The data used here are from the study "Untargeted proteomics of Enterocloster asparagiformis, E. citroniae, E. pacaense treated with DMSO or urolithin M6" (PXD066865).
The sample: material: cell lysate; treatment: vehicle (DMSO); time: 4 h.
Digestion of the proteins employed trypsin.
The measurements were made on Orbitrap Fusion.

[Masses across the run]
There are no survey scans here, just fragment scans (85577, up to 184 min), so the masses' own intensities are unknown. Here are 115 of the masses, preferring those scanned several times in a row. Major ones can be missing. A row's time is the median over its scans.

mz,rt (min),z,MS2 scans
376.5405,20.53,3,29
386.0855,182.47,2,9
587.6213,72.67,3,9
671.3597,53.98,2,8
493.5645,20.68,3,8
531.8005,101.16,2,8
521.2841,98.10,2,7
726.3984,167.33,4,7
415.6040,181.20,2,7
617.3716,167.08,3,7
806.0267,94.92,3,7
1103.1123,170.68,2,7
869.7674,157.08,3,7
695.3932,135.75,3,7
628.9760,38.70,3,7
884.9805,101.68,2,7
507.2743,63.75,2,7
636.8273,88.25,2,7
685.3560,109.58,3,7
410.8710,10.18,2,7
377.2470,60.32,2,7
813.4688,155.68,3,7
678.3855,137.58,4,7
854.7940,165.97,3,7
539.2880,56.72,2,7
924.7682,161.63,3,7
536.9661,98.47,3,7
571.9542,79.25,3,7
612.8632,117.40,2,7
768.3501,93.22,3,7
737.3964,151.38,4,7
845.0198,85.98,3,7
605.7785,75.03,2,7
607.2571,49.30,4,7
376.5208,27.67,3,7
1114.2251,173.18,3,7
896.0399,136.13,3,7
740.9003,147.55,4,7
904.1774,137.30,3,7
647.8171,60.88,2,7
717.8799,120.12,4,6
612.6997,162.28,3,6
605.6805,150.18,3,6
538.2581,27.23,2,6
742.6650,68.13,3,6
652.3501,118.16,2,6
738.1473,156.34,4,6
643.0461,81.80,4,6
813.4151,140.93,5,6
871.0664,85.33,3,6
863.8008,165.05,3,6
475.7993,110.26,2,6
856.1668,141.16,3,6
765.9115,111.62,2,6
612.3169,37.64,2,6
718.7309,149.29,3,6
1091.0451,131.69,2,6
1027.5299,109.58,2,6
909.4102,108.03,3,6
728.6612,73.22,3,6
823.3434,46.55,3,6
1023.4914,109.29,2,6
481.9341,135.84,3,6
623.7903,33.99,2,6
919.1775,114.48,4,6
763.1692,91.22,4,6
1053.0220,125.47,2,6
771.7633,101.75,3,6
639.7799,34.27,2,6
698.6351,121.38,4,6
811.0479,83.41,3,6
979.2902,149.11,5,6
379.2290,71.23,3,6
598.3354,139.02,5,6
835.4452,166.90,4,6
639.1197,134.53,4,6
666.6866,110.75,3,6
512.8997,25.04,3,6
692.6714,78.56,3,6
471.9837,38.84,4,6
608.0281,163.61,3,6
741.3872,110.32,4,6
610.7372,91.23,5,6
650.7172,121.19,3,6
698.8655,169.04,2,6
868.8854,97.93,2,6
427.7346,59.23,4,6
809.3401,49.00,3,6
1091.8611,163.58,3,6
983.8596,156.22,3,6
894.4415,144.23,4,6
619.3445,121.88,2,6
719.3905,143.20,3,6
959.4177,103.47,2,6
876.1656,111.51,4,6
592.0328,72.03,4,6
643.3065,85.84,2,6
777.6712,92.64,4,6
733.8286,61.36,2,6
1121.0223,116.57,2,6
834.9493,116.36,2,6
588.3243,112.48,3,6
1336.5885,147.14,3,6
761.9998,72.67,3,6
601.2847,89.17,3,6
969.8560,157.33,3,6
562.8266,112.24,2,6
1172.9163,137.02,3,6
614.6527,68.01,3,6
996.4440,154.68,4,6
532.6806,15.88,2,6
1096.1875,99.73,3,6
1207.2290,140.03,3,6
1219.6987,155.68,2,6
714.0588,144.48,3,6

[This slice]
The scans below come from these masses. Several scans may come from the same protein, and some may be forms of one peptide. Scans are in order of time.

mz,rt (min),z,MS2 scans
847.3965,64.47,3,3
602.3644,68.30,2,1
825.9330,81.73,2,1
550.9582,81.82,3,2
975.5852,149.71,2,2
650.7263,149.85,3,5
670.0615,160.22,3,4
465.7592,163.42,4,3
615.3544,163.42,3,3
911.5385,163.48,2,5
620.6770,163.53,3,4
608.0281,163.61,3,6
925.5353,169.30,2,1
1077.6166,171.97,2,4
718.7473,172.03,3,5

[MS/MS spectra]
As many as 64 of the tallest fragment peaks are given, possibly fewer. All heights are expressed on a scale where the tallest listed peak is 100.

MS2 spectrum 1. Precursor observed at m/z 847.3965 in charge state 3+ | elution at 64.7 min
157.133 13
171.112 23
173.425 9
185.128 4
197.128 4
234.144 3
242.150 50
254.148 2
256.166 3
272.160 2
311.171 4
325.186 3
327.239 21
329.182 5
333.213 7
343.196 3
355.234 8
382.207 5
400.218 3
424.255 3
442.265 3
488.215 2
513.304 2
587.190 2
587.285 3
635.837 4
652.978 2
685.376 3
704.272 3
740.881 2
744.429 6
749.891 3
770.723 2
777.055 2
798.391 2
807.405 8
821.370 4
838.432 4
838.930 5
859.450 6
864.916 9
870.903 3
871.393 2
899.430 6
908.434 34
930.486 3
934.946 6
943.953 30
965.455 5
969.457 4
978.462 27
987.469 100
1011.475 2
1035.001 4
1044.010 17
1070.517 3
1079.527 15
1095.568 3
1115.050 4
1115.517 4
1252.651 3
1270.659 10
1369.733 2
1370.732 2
Assignments:
* 234.144 = y2
* 333.213 = y3
* 908.434 = y7
* 171.112 = b2
* 242.150 = b3
* 355.234 = b4
* 442.265 = b5
* 513.304 = b6
* 1115.517 = b12
* 272.160 = y4-H2O++
* 424.255 = b5-H2O
* 327.239 = a4
* 256.166 = AAI internal
* 343.196 = AAIS internal
Suggested sequence: VAAISASDDEVGTMVADAM(+15.99)EK(+100.02)VSK - 0.35
Protein: Chaperonin GroEL (groL, A0A3E2VRF1, Enterocloster citroniae), if the peptide is right

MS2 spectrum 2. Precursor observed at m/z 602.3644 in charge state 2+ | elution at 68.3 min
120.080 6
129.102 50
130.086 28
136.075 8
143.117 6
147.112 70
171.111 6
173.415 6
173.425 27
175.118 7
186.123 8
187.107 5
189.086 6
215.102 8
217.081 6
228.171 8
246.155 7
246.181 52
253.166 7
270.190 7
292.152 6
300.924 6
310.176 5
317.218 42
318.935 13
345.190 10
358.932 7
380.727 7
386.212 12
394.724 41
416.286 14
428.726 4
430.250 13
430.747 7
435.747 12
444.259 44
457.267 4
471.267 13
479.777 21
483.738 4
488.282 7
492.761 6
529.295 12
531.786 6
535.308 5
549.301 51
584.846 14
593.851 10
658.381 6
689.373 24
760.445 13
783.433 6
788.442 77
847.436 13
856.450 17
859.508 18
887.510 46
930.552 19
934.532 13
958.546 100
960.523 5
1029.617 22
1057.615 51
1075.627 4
Assignments:
* 147.112 = y1
* 246.181 = y2
* 317.218 = y3
* 416.286 = y4
* 934.532 = y9
* 270.190 = b2
* 689.373 = b6
* 345.190 = b6++
* 788.442 = b7
* 394.724 = b7++
* 887.510 = b8
* 444.259 = b8++
* 958.546 = b9
* 479.777 = b9++
* 1057.615 = b10
* 129.102 = y1-H2O
* 130.086 = y1-NH3
* 228.171 = y2-H2O
* 859.508 = y8-H2O
* 430.250 = y8-H2O++
* 430.747 = y8-NH3++
* 253.166 = b2-NH3
* 386.212 = b7-NH3++
* 435.747 = b8-NH3++
* 471.267 = b9-NH3++
* 760.445 = a7
* 930.552 = a9
* 1029.617 = a10
* 593.851 = prec-NH3++
* 143.117 = VA-CO internal
* 171.111 = VA internal
* 120.080 = imm. F
Suggested sequence: LRGTFNVVAVK - 0.99
Protein: Chaperonin GroEL (groL, A0A3E2VRF1, Enterocloster citroniae)

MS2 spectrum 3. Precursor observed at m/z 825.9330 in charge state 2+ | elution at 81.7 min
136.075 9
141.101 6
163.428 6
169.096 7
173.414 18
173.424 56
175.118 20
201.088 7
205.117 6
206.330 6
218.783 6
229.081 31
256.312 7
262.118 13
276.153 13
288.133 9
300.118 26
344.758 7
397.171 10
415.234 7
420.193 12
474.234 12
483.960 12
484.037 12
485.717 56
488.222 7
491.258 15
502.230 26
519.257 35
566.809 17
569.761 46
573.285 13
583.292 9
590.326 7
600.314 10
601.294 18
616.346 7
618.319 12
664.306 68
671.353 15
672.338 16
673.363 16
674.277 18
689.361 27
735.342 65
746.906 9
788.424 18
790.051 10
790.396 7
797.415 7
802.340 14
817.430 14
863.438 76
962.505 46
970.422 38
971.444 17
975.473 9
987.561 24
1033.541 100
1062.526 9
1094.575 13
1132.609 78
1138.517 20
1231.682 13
Assignments:
* 175.118 = y1
* 664.306 = y6
* 735.342 = y7
* 863.438 = y8
* 962.505 = y9
* 1033.541 = y10
* 1132.609 = y11
* 566.809 = y11++
* 1231.682 = y12
* 616.346 = y12++
* 673.363 = y13++
* 746.906 = y14++
* 797.415 = y15++
* 420.193 = b4
* 519.257 = b5
* 618.319 = b6
* 689.361 = b7
* 788.424 = b8
* 987.561 = b10
* 288.133 = b3-H2O
* 502.230 = b5-NH3
* 600.314 = b6-H2O
* 601.294 = b6-NH3
* 671.353 = b7-H2O
* 672.338 = b7-NH3
* 491.258 = a5
* 590.326 = a6
* 817.430 = prec-NH3++
* 141.101 = AP-CO internal
* 169.096 = AP internal
* 262.118 = FN internal
* 136.075 = imm. Y
Suggested sequence: GTFNVVAVKAPGYGDR - 0.99
Protein: Chaperonin GroEL (groL, A0A3E2VRF1, Enterocloster citroniae)

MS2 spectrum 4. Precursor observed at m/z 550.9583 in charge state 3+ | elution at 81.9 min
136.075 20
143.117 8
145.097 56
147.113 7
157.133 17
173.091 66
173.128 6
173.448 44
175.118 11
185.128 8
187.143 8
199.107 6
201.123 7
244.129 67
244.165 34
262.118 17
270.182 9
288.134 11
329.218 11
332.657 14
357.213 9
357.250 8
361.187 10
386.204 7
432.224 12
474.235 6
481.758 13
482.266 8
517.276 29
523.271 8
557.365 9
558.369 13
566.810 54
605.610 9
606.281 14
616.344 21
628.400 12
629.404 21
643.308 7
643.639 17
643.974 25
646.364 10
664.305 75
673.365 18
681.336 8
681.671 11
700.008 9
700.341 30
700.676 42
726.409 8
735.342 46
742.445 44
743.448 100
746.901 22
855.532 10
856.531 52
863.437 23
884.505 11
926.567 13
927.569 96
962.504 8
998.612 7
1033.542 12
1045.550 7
Same neutral mass as scan 3, in a different charge state and at about the same time. Recurring here: that scan's y7, y8, y9, y10, y11++, y12++, y13++ and y14++.
Assignments:
* 175.118 = y1
* 664.305 = y6
* 332.657 = y6++
* 735.342 = y7
* 863.437 = y8
* 432.224 = y8++
* 962.504 = y9
* 481.758 = y9++
* 1033.542 = y10
* 517.276 = y10++
* 566.810 = y11++
* 616.344 = y12++
* 673.365 = y13++
* 746.901 = y14++
* 288.134 = b3-H2O
* 270.182 = VVA internal
* 361.187 = FNV internal
* 136.075 = imm. Y
Suggested sequence: GTFNVVAVKAPGYGDR - 0.99
Protein: Chaperonin GroEL (groL, A0A3E2VRF1, Enterocloster citroniae)
Likely also present: TAAINASILPK, charge 2, m/z 549.83; its peaks: y1 147.113, b2 173.091, b3 244.129, y2 244.165, b4 357.213, y3 357.250, y5 557.365, y6 628.400, y7 742.445, y8 855.532, y9 926.567

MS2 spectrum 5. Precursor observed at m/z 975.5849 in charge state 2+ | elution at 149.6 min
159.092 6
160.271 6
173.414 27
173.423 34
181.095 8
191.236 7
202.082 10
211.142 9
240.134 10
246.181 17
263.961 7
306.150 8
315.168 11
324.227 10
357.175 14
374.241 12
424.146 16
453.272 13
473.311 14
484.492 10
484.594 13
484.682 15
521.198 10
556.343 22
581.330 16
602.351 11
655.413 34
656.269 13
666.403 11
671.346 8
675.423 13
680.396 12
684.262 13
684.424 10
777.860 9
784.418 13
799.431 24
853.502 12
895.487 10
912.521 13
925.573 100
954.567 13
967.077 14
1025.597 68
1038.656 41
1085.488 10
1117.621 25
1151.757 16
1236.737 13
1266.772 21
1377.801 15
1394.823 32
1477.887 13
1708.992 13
Assignments:
* 246.181 = y2
* 473.311 = y4
* 602.351 = y5
* 925.573 = y8
* 1038.656 = y9
* 1151.757 = y10
* 1266.772 = y11
* 1394.823 = y12
* 1708.992 = y15
* 556.343 = b5
* 799.431 = b7
* 912.521 = b8
* 1025.597 = b9
* 1477.887 = b13
* 1377.801 = y12-NH3
* 666.403 = b6-H2O
* 895.487 = b8-NH3
* 967.077 = prec-NH3++
* 202.082 = SN internal
* 211.142 = LP internal
* 315.168 = ISN internal
* 324.227 = LLP internal
* 357.175 = IQD internal
* 453.272 = PLLE internal
* 581.330 = PLLEQ internal
* 680.396 = PLLEQV internal
Suggested sequence: KISNIQDLLPLLEQVVK - 0.98
Protein: Chaperonin GroEL (groL, A0A3E2VRF1, Enterocloster citroniae)

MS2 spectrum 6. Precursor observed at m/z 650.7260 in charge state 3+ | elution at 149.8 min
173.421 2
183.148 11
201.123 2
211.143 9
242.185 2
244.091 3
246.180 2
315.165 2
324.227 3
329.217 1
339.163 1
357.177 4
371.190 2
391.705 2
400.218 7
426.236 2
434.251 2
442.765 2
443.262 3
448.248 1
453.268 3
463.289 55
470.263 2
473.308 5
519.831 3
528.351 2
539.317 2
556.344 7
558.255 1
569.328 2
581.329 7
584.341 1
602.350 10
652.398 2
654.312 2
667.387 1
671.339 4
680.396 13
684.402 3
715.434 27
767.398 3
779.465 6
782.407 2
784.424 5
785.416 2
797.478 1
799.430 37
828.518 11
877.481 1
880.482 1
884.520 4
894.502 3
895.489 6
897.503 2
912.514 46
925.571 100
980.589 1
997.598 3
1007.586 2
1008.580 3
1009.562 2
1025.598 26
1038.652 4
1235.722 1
Same neutral mass as scan 5, at another charge and at about the same time. The peaks in common include that scan's b7, b8, b9, y2, y4, y5, y8 and y9.
Assignments:
* 246.180 = y2
* 473.308 = y4
* 602.350 = y5
* 715.434 = y6
* 828.518 = y7
* 925.571 = y8
* 463.289 = y8++
* 1038.652 = y9
* 519.831 = y9++
* 242.185 = b2
* 329.217 = b3
* 443.262 = b4
* 556.344 = b5
* 684.402 = b6
* 799.430 = b7
* 400.218 = b7++
* 912.514 = b8
* 1025.598 = b9
* 584.341 = y5-H2O
* 426.236 = b4-NH3
* 539.317 = b5-NH3
* 782.407 = b7-NH3
* 391.705 = b7-NH3++
* 894.502 = b8-H2O
* 895.489 = b8-NH3
* 448.248 = b8-NH3++
* 1007.586 = b9-H2O
* 1008.580 = b9-NH3
* 528.351 = a5
* 884.520 = a8
* 997.598 = a9
* 183.148 = LP-CO internal
* 201.123 = IS internal
* 211.143 = LP internal
* 244.091 = QD internal
* 315.165 = ISN internal
* 324.227 = LLP internal
* 357.177 = IQD internal
* 371.190 = LEQ internal
* 453.268 = PLLE internal
* 470.263 = IQDL internal
* 581.329 = PLLEQ internal
* 680.396 = PLLEQV internal
Suggested sequence: KISNIQDLLPLLEQVVK - 0.99
Protein: Chaperonin GroEL (groL, A0A3E2VRF1, Enterocloster citroniae)

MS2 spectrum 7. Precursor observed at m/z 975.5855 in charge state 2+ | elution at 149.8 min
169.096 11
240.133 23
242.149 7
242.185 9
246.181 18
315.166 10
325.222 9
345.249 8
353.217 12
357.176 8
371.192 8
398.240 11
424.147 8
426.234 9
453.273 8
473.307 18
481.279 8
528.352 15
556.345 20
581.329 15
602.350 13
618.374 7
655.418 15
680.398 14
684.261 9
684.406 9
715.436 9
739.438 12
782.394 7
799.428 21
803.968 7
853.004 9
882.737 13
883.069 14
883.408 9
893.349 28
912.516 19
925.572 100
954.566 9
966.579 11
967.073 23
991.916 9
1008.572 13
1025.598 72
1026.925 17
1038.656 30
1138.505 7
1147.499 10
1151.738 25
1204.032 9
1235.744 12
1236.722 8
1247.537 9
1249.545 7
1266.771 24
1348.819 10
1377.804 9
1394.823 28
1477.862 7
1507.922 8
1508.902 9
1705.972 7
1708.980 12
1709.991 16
The same neutral mass as scan 6, in a different charge state and at about the same time. The peaks in common include that scan's b8, b9, y2, y4, y5, y6, y8 and y9.
Assignments:
* 246.181 = y2
* 345.249 = y3
* 473.307 = y4
* 602.350 = y5
* 715.436 = y6
* 925.572 = y8
* 1038.656 = y9
* 1151.738 = y10
* 1266.771 = y11
* 1394.823 = y12
* 1507.922 = y13
* 1708.980 = y15
* 242.185 = b2
* 556.345 = b5
* 684.406 = b6
* 799.428 = b7
* 912.516 = b8
* 1025.598 = b9
* 1235.744 = b11
* 618.374 = b11++
* 1348.819 = b12
* 1477.862 = b13
* 739.438 = b13++
* 853.004 = b15++
* 1377.804 = y12-NH3
* 426.234 = b4-NH3
* 782.394 = b7-NH3
* 1008.572 = b9-NH3
* 528.352 = a5
* 966.579 = prec-H2O++
* 967.073 = prec-NH3++
* 242.149 = IQ internal
* 315.166 = ISN internal
* 357.176 = IQD internal
* 371.192 = LEQ internal
* 453.273 = PLLE internal
* 581.329 = PLLEQ internal
* 680.398 = PLLEQV internal
* 1709.991 = y15 iso1
Suggested sequence: KISNIQDLLPLLEQVVK - 0.99
Protein: Chaperonin GroEL (groL, A0A3E2VRF1, Enterocloster citroniae)

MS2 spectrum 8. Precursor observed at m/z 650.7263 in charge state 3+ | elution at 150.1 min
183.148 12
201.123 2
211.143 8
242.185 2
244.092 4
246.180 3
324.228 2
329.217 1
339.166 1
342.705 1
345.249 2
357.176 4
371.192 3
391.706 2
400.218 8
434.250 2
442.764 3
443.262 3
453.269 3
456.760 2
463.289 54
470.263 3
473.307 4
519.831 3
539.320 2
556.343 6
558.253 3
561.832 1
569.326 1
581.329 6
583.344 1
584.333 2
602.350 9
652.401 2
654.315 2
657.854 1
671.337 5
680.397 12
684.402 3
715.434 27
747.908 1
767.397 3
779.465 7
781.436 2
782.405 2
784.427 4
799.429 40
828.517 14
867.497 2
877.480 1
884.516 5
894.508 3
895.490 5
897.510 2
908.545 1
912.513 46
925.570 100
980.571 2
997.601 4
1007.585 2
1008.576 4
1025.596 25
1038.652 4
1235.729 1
Same neutral mass as scan 7, in a different charge state and at about the same time. Shared peaks include that scan's b11, y2, y3, y4, y5, y6, y8 and y9.
Assignments:
* 246.180 = y2
* 345.249 = y3
* 473.307 = y4
* 602.350 = y5
* 715.434 = y6
* 828.517 = y7
* 925.570 = y8
* 463.289 = y8++
* 1038.652 = y9
* 519.831 = y9++
* 242.185 = b2
* 329.217 = b3
* 443.262 = b4
* 556.343 = b5
* 684.402 = b6
* 342.705 = b6++
* 799.429 = b7
* 400.218 = b7++
* 912.513 = b8
* 456.760 = b8++
* 1025.596 = b9
* 561.832 = b10++
* 1235.729 = b11
* 908.545 = y8-NH3
* 539.320 = b5-NH3
* 782.405 = b7-NH3
* 391.706 = b7-NH3++
* 894.508 = b8-H2O
* 895.490 = b8-NH3
* 1007.585 = b9-H2O
* 1008.576 = b9-NH3
* 884.516 = a8
* 997.601 = a9
* 183.148 = LP-CO internal
* 201.123 = IS internal
* 211.143 = LP internal
* 244.092 = QD internal
* 324.228 = LLP internal
* 357.176 = IQD internal
* 371.192 = LEQ internal
* 453.269 = PLLE internal
* 470.263 = IQDL internal
* 581.329 = PLLEQ internal
* 680.397 = PLLEQV internal
Suggested sequence: KISNIQDLLPLLEQVVK - 0.99
Protein: Chaperonin GroEL (groL, A0A3E2VRF1, Enterocloster citroniae)

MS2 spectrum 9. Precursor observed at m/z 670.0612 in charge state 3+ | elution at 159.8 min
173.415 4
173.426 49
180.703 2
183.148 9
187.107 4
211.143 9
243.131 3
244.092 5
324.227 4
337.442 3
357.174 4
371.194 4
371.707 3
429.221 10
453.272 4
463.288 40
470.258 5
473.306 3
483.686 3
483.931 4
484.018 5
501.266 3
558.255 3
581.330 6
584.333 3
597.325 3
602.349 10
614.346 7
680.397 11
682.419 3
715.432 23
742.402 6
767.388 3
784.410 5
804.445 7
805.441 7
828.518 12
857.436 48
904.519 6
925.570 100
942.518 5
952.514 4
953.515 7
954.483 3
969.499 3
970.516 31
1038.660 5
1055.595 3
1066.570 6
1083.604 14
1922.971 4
Relative to scan 8, this peptide measures about 58.00 Da heavier. Recurring here: scan 8's y4, y5, y6, y7, y8, y8++ and y9. Shifted by that mass, divided by the ion's charge: scan 8's b4 to 501.266, b5 to 614.346, b6 to 742.402, b6++ to 371.707, b7 to 857.436.
Assignments:
* 473.306 = y4
* 602.349 = y5
* 715.432 = y6
* 828.518 = y7
* 925.570 = y8
* 463.288 = y8++
* 1038.660 = y9
* 501.266 = b4
* 614.346 = b5
* 742.402 = b6
* 371.707 = b6++
* 857.436 = b7
* 429.221 = b7++
* 970.516 = b8
* 1083.604 = b9
* 584.333 = y5-H2O
* 597.325 = b5-NH3
* 952.514 = b8-H2O
* 1066.570 = b9-NH3
* 942.518 = a8
* 183.148 = LP-CO internal
* 211.143 = LP internal
* 243.131 = LE internal
* 244.092 = QD internal
* 324.227 = LLP internal
* 357.174 = IQD internal
* 371.194 = LEQ internal
* 453.272 = PLLE internal
* 470.258 = IQDL internal
* 581.330 = PLLEQ internal
* 680.397 = PLLEQV internal
Suggested sequence: K(+58.01)ISNIQDLLPLLEQVVK - 0.75
Protein: Chaperonin GroEL (groL, A0A3E2VRF1, Enterocloster citroniae), if the peptide is right

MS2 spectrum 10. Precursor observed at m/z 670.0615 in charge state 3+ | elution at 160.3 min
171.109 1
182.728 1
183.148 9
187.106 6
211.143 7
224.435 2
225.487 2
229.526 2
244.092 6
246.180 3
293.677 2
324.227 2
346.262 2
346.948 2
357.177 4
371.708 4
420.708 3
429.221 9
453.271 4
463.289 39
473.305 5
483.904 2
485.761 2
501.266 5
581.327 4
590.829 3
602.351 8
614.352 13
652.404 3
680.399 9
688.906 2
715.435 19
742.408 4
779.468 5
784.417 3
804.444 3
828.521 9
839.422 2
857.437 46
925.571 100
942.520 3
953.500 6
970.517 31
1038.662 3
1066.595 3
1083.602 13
Relative to scan 8, this peptide measures about 58.01 Da heavier. Recurring here: that scan's y2, y4, y5, y6, y7, y8, y8++ and y9. Moved by the same mass, divided by the ion's charge: that scan's b4 to 501.266, b5 to 614.352, b6 to 742.408, b6++ to 371.708, b7 to 857.437.
Assignments:
* 246.180 = y2
* 473.305 = y4
* 602.351 = y5
* 715.435 = y6
* 828.521 = y7
* 925.571 = y8
* 463.289 = y8++
* 1038.662 = y9
* 501.266 = b4
* 614.352 = b5
* 742.408 = b6
* 371.708 = b6++
* 857.437 = b7
* 429.221 = b7++
* 970.517 = b8
* 485.761 = b8++
* 1083.602 = b9
* 590.829 = b10++
* 688.906 = y12-H2O++
* 839.422 = b7-H2O
* 420.708 = b7-NH3++
* 953.500 = b8-NH3
* 942.520 = a8
* 183.148 = LP-CO internal
* 211.143 = LP internal
* 244.092 = QD internal
* 324.227 = LLP internal
* 357.177 = IQD internal
* 453.271 = PLLE internal
* 581.327 = PLLEQ internal
* 680.399 = PLLEQV internal
Suggested sequence: K(+58.01)ISNIQDLLPLLEQVVK - 0.75
Protein: Chaperonin GroEL (groL, A0A3E2VRF1, Enterocloster citroniae), if the peptide is right

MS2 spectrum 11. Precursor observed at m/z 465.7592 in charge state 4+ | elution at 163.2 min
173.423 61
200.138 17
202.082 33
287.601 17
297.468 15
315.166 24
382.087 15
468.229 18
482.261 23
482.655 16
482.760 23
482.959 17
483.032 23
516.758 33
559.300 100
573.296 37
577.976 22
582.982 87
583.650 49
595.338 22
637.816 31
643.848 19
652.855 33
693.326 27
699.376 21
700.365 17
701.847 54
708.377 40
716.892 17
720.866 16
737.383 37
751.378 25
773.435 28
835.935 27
Assignments: no assignments
Suggested sequence: no reliable match

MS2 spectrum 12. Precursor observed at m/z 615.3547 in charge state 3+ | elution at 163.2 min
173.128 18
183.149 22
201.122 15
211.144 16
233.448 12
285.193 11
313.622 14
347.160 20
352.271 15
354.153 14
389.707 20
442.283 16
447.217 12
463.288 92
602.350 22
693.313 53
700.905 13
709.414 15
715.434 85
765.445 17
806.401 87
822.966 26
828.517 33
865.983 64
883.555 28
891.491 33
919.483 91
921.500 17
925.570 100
Relative to scan 5, the neutral mass is about 106.11 Da lighter. The peaks in common include scan 5's y5 and y8. Shifted by that mass: that scan's b7 to 693.313 (b6 here), b8 to 806.401 (b7 here), b9 to 919.483 (b8 here).
Assignments:
* 173.128 = y3++
* 602.350 = y5
* 715.434 = y6
* 828.517 = y7
* 925.570 = y8
* 463.288 = y8++
* 765.445 = y13++
* 865.983 = y15++
* 201.122 = b2
* 693.313 = b6
* 806.401 = b7
* 919.483 = b8
* 891.491 = a8
* 183.149 = LP-CO internal
* 211.144 = LP internal
Suggested sequence: ISNIQDLLPLLEQVVK plus a sodium ion in place of a proton (+21.982 Da), site not determined - 0.90
Protein: Chaperonin GroEL (groL, A0A3E2VRF1, Enterocloster citroniae)

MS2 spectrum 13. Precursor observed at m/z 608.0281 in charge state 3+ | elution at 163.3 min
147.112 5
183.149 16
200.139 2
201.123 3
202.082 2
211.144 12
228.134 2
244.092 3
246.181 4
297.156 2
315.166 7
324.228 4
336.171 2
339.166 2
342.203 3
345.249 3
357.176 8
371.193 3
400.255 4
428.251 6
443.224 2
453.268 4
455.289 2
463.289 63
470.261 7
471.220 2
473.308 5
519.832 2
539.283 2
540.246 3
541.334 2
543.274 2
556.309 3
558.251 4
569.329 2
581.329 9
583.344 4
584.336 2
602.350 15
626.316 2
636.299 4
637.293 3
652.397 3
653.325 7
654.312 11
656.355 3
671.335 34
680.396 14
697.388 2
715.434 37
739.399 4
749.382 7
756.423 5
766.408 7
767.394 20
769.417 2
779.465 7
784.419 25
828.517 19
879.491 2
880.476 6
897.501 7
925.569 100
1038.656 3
Against scan 12, the neutral mass is about 21.98 Da lighter. Shared peaks include that scan's b2, y5, y6, y7, y8 and y8++. Moved by the same mass: scan 12's b6 to 671.335, b7 to 784.419, b8 to 897.501.
Assignments:
* 147.112 = y1
* 246.181 = y2
* 345.249 = y3
* 473.308 = y4
* 602.350 = y5
* 715.434 = y6
* 828.517 = y7
* 925.569 = y8
* 463.289 = y8++
* 1038.656 = y9
* 519.832 = y9++
* 201.123 = b2
* 315.166 = b3
* 428.251 = b4
* 556.309 = b5
* 671.335 = b6
* 784.419 = b7
* 897.501 = b8
* 584.336 = y5-H2O
* 297.156 = b3-H2O
* 539.283 = b5-NH3
* 653.325 = b6-H2O
* 654.312 = b6-NH3
* 766.408 = b7-H2O
* 767.394 = b7-NH3
* 879.491 = b8-H2O
* 880.476 = b8-NH3
* 400.255 = a4
* 756.423 = a7
* 183.149 = LP-CO internal
* 200.139 = NI-CO internal
* 202.082 = SN internal
* 211.144 = LP internal
* 228.134 = NI internal
* 244.092 = QD internal
* 324.228 = LLP internal
* 342.203 = DLL internal
* 357.176 = IQD internal
* 371.193 = LEQ internal
* 443.224 = SNIQ internal
* 453.268 = PLLE internal
* 470.261 = IQDL internal
* 471.220 = NIQD internal
* 581.329 = PLLEQ internal
* 680.396 = PLLEQV internal
Suggested sequence: ISNIQDLLPLLEQVVK - 0.99
Protein: Chaperonin GroEL (groL, A0A3E2VRF1, Enterocloster citroniae)

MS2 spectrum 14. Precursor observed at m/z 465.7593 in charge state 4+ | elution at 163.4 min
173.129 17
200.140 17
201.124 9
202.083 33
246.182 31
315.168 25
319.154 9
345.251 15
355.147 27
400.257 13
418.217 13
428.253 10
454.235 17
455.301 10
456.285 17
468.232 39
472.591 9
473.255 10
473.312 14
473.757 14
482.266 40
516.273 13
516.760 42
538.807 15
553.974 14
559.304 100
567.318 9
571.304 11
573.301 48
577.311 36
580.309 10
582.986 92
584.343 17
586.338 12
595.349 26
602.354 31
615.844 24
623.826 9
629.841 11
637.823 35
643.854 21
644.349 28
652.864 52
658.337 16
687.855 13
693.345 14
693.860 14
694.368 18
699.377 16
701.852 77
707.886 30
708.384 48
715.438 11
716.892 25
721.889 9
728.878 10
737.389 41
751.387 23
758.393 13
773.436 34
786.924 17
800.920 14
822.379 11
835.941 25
Assignments: no assignments
Suggested sequence: no reliable match

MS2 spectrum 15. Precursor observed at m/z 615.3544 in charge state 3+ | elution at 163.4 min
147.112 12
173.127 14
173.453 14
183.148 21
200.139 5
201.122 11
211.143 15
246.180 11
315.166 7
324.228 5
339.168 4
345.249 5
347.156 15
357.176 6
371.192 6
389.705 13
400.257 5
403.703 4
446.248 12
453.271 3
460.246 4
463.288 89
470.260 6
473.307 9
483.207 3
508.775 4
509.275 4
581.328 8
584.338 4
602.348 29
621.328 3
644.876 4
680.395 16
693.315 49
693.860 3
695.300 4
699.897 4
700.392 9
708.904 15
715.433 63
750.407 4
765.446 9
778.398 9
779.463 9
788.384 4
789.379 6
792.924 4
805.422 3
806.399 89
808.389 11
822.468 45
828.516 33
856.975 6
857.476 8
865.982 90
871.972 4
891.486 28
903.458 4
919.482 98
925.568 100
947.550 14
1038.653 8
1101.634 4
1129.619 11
The same precursor as scan 12 and at about the same time. Shared peaks include scan 12's y3++, y5, y6, y7, y8, y8++, y13++ and y15++.
Assignments:
* 147.112 = y1
* 246.180 = y2
* 345.249 = y3
* 173.127 = y3++
* 473.307 = y4
* 602.348 = y5
* 715.433 = y6
* 828.516 = y7
* 925.568 = y8
* 463.288 = y8++
* 1038.653 = y9
* 644.876 = y11++
* 708.904 = y12++
* 765.446 = y13++
* 822.468 = y14++
* 865.982 = y15++
* 201.122 = b2
* 315.166 = b3
* 693.315 = b6
* 806.399 = b7
* 919.482 = b8
* 1129.619 = b10
* 584.338 = y5-H2O
* 699.897 = y12-H2O++
* 700.392 = y12-NH3++
* 856.975 = y15-H2O++
* 857.476 = y15-NH3++
* 788.384 = b7-H2O
* 789.379 = b7-NH3
* 778.398 = a7
* 891.486 = a8
* 183.148 = LP-CO internal
* 211.143 = LP internal
* 324.228 = LLP internal
* 339.168 = EQV-H2O internal
* 357.176 = EQV internal
* 371.192 = LEQ internal
* 453.271 = PLLE internal
* 470.260 = LEQV internal
* 581.328 = PLLEQ internal
* 680.395 = PLLEQV internal
Suggested sequence: ISNIQDLLPLLEQVVK plus a sodium ion in place of a proton (+21.982 Da), site not determined - 0.90
Protein: Chaperonin GroEL (groL, A0A3E2VRF1, Enterocloster citroniae)

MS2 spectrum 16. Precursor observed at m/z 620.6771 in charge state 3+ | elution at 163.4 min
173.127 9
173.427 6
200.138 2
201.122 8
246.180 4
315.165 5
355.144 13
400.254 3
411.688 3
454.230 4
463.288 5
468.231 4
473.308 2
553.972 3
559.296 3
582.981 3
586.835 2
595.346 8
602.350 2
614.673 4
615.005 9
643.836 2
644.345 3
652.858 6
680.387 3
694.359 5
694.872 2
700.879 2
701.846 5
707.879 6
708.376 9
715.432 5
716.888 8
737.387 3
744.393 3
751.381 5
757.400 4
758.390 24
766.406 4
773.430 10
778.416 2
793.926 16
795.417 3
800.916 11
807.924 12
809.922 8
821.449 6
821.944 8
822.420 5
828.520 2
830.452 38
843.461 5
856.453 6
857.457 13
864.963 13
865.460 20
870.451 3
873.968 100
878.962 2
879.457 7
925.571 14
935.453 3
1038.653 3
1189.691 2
Assignments: no assignments
Suggested sequence: not identified

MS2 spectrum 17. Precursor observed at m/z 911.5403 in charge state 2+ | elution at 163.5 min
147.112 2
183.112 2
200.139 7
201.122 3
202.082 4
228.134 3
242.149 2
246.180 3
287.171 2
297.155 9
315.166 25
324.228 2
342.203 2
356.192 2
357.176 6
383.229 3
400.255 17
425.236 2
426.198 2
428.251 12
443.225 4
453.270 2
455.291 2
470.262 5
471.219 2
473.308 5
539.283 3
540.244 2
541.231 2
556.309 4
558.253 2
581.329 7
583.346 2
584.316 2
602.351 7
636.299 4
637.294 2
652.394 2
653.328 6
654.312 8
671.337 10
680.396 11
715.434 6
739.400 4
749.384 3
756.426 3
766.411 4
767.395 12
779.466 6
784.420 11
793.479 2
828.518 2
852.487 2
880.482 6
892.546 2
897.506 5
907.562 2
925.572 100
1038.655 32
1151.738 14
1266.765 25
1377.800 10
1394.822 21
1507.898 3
Same neutral mass as scan 13, in a different charge state and at about the same time. The peaks in common include scan 13's y1, y2, y4, y5, y6, y7, y8 and y9.
Assignments:
* 147.112 = y1
* 246.180 = y2
* 473.308 = y4
* 602.351 = y5
* 715.434 = y6
* 828.518 = y7
* 925.572 = y8
* 1038.655 = y9
* 1151.738 = y10
* 1266.765 = y11
* 1394.822 = y12
* 1507.898 = y13
* 201.122 = b2
* 315.166 = b3
* 428.251 = b4
* 556.309 = b5
* 671.337 = b6
* 784.420 = b7
* 897.506 = b8
* 907.562 = y8-H2O
* 1377.800 = y12-NH3
* 183.112 = b2-H2O
* 297.155 = b3-H2O
* 539.283 = b5-NH3
* 653.328 = b6-H2O
* 654.312 = b6-NH3
* 766.411 = b7-H2O
* 767.395 = b7-NH3
* 880.482 = b8-NH3
* 287.171 = a3
* 400.255 = a4
* 756.426 = a7
* 200.139 = NI-CO internal
* 202.082 = SN internal
* 228.134 = NI internal
* 242.149 = IQ internal
* 324.228 = LLP internal
* 342.203 = DLL internal
* 356.192 = NIQ internal
* 357.176 = IQD internal
* 443.225 = SNIQ internal
* 453.270 = PLLE internal
* 470.262 = IQDL internal
* 471.219 = NIQD internal
* 581.329 = PLLEQ internal
* 680.396 = PLLEQV internal
Suggested sequence: ISNIQDLLPLLEQVVK - 0.99
Protein: Chaperonin GroEL (groL, A0A3E2VRF1, Enterocloster citroniae)

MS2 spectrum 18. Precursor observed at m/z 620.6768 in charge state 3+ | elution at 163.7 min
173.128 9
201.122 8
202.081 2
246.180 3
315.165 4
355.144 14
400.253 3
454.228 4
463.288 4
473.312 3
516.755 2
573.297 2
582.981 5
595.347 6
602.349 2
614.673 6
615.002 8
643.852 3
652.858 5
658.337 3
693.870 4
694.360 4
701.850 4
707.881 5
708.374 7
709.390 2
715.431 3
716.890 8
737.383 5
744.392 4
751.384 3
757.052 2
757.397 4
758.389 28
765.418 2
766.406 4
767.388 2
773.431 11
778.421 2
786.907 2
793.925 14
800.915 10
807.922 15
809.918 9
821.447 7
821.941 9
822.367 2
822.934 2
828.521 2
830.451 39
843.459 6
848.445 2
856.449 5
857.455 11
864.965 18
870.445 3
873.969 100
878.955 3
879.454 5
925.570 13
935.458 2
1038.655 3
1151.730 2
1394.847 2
Against scan 17, this peptide measures about 37.94 Da heavier. Recurring here: that scan's y2, y4, y5, y6, y7, y8, y9 and y10. Moved by the same mass: scan 17's b7 to 822.367, b8 to 935.458.
Assignments:
* 246.180 = y2
* 173.128 = y3++
* 473.312 = y4
* 602.349 = y5
* 715.431 = y6
* 828.521 = y7
* 925.570 = y8
* 463.288 = y8++
* 1038.655 = y9
* 1151.730 = y10
* 652.858 = y11++
* 716.890 = y12++
* 773.431 = y13++
* 830.451 = y14++
* 873.969 = y15++
* 582.981 = y15+++
* 201.122 = b2
* 315.165 = b3
* 822.367 = b7
* 935.458 = b8
* 643.852 = y11-H2O++
* 707.881 = y12-H2O++
* 708.374 = y12-NH3++
* 821.447 = y14-H2O++
* 821.941 = y14-NH3++
* 864.965 = y15-H2O++
* 614.673 = prec-H2O+++
* 615.002 = prec-NH3+++
* 202.081 = SN internal
Suggested sequence: ISNIQDLLPLLEQVVK + a calcium ion in place of two protons (+37.947 Da) (site open) - 0.90
Protein: Chaperonin GroEL (groL, A0A3E2VRF1, Enterocloster citroniae)

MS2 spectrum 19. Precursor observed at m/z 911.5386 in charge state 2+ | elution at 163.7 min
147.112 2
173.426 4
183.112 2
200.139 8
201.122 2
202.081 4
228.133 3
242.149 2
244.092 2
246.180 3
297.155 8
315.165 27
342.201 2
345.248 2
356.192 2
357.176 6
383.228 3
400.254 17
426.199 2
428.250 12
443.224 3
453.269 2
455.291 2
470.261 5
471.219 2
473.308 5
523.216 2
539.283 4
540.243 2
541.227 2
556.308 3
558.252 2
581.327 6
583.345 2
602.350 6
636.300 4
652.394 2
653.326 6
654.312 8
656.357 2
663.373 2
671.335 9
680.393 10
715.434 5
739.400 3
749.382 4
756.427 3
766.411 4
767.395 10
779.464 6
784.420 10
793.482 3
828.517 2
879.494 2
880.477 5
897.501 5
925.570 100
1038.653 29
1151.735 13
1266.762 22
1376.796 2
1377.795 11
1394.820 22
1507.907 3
The same neutral mass as scan 13, in a different charge state and at about the same time. Recurring here: scan 13's y2, y3, y4, y5, y6, y7, y8 and y9.
Assignments:
* 147.112 = y1
* 246.180 = y2
* 345.248 = y3
* 473.308 = y4
* 602.350 = y5
* 715.434 = y6
* 828.517 = y7
* 925.570 = y8
* 1038.653 = y9
* 1151.735 = y10
* 1266.762 = y11
* 1394.820 = y12
* 1507.907 = y13
* 201.122 = b2
* 315.165 = b3
* 428.250 = b4
* 556.308 = b5
* 671.335 = b6
* 784.420 = b7
* 897.501 = b8
* 1377.795 = y12-NH3
* 183.112 = b2-H2O
* 297.155 = b3-H2O
* 539.283 = b5-NH3
* 653.326 = b6-H2O
* 654.312 = b6-NH3
* 766.411 = b7-H2O
* 767.395 = b7-NH3
* 879.494 = b8-H2O
* 880.477 = b8-NH3
* 400.254 = a4
* 756.427 = a7
* 200.139 = NI-CO internal
* 202.081 = SN internal
* 228.133 = NI internal
* 242.149 = IQ internal
* 244.092 = QD internal
* 342.201 = DLL internal
* 356.192 = NIQ internal
* 357.176 = IQD internal
* 443.224 = SNIQ internal
* 453.269 = PLLE internal
* 470.261 = IQDL internal
* 471.219 = NIQD internal
* 581.327 = PLLEQ internal
* 680.393 = PLLEQV internal
Suggested sequence: ISNIQDLLPLLEQVVK - 0.99
Protein: Chaperonin GroEL (groL, A0A3E2VRF1, Enterocloster citroniae)

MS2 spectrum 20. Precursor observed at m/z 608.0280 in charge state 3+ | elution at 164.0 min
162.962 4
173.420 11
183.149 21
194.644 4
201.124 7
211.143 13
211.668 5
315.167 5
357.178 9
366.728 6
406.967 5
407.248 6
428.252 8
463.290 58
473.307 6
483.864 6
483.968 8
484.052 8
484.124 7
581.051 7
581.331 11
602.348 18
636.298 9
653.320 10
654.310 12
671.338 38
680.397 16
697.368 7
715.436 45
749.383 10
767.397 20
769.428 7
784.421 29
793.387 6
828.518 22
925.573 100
The same precursor as scan 13. The peaks in common include that scan's b6, b7, y4, y5, y6, y7, y8 and y8++.
Assignments:
* 473.307 = y4
* 602.348 = y5
* 715.436 = y6
* 828.518 = y7
* 925.573 = y8
* 463.290 = y8++
* 201.124 = b2
* 315.167 = b3
* 428.252 = b4
* 671.338 = b6
* 784.421 = b7
* 653.320 = b6-H2O
* 654.310 = b6-NH3
* 767.397 = b7-NH3
* 183.149 = LP-CO internal
* 211.143 = LP internal
* 357.178 = IQD internal
* 581.331 = PLLEQ internal
* 680.397 = PLLEQV internal
Suggested sequence: ISNIQDLLPLLEQVVK - 0.99
Protein: Chaperonin GroEL (groL, A0A3E2VRF1, Enterocloster citroniae)

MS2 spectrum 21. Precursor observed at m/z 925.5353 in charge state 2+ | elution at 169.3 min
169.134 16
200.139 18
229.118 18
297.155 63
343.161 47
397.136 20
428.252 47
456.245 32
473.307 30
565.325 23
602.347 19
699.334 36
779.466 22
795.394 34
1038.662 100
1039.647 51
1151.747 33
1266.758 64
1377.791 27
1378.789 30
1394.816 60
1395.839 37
Assignments:
* 473.307 = y4
* 602.347 = y5
* 1038.662 = y9
* 1151.747 = y10
* 1266.758 = y11
* 1394.816 = y12
* 229.118 = b2
* 343.161 = b3
* 456.245 = b4
* 699.334 = b6
* 1377.791 = y12-NH3
* 795.394 = b7-NH3
* 428.252 = a4
* 1378.789 = y12-NH3 iso1
Suggested sequence: IS(+27.99)NIQDLLPLLEQVVK - 0.45; alternatively (+27.99)-ISNIQDLLPLLEQVVK - 0.40
Protein: Chaperonin GroEL (groL, A0A3E2VRF1, Enterocloster citroniae)

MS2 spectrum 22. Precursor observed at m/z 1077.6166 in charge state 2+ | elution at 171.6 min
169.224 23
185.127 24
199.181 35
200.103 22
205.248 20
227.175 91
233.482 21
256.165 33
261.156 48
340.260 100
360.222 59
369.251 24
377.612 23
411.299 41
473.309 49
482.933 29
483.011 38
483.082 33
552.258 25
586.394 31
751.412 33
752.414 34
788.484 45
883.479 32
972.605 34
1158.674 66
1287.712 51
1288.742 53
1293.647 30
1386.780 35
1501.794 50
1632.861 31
Assignments:
* 261.156 = y2
* 360.222 = y3
* 473.309 = y4
* 586.394 = y5
* 788.484 = y7
* 972.605 = y9
* 1158.674 = y11
* 1287.712 = y12
* 1386.780 = y13
* 1501.794 = y14
* 751.412 = y14++
* 227.175 = b2
* 340.260 = b3
* 199.181 = a2
* 185.127 = IA internal
Suggested sequence: LLIIAEDVEGEALTTLIVNK - 0.98
Protein: Chaperonin GroEL (groL, A0A3E2VRF1, Enterocloster citroniae)

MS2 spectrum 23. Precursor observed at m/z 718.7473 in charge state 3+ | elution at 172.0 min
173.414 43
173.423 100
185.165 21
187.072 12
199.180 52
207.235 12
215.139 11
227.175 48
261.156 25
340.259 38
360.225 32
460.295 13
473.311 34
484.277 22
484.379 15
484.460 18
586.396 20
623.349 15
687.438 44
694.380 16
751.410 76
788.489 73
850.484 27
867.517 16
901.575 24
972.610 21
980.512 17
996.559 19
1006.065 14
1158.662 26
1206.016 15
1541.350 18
Same neutral mass as scan 22, in a different charge state and at about the same time. Recurring here: that scan's y2, y3, y4, y5, y7, y9, y11 and y14++.
Assignments:
* 261.156 = y2
* 360.225 = y3
* 473.311 = y4
* 586.396 = y5
* 687.438 = y6
* 788.489 = y7
* 901.575 = y8
* 972.610 = y9
* 1158.662 = y11
* 751.410 = y14++
* 227.175 = b2
* 340.259 = b3
* 867.517 = b8
* 996.559 = b9
* 199.180 = a2
* 187.072 = EG internal
* 215.139 = LT internal
Suggested sequence: LLIIAEDVEGEALTTLIVNK - 0.99
Protein: Chaperonin GroEL (groL, A0A3E2VRF1, Enterocloster citroniae)

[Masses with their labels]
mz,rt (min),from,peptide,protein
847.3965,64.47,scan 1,VAAISASDDEVGTMVADAM(+15.99)EK(+100.02)VSK (only a guess),"groL, if the peptide is right"
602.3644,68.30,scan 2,LRGTFNVVAVK,groL
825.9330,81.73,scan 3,GTFNVVAVKAPGYGDR,groL
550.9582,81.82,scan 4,GTFNVVAVKAPGYGDR,groL
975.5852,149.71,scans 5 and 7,KISNIQDLLPLLEQVVK,groL
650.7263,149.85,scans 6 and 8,KISNIQDLLPLLEQVVK,groL
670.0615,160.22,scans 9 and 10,K(+58.01)ISNIQDLLPLLEQVVK (uncertain),"groL, if the peptide is right"
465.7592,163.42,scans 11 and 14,unknown,-
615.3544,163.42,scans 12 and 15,ISNIQDLLPLLEQVVK with a sodium ion in place of a proton (+21.982 Da); the site is not settled,groL
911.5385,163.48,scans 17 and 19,ISNIQDLLPLLEQVVK,groL
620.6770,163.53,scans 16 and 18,ISNIQDLLPLLEQVVK with a calcium ion in place of two protons (+37.947 Da); the site is not settled,groL
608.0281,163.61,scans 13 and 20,ISNIQDLLPLLEQVVK,groL
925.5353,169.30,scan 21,IS(+27.99)NIQDLLPLLEQVVK (site uncertain),groL
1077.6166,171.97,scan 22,LLIIAEDVEGEALTTLIVNK,groL
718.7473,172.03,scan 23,LLIIAEDVEGEALTTLIVNK,groL

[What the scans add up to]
- Scans 2, 3, 4, 5, 6, 7, 8, 12, 13, 15, 17, 18, 19, 20, 21, 22 and 23: 5 peptides of Chaperonin GroEL (groL, A0A3E2VRF1, Enterocloster citroniae). These scans cover residues 224-240 and 245-282 of its 540 residues. Scans 1, 9 and 10 may belong here too.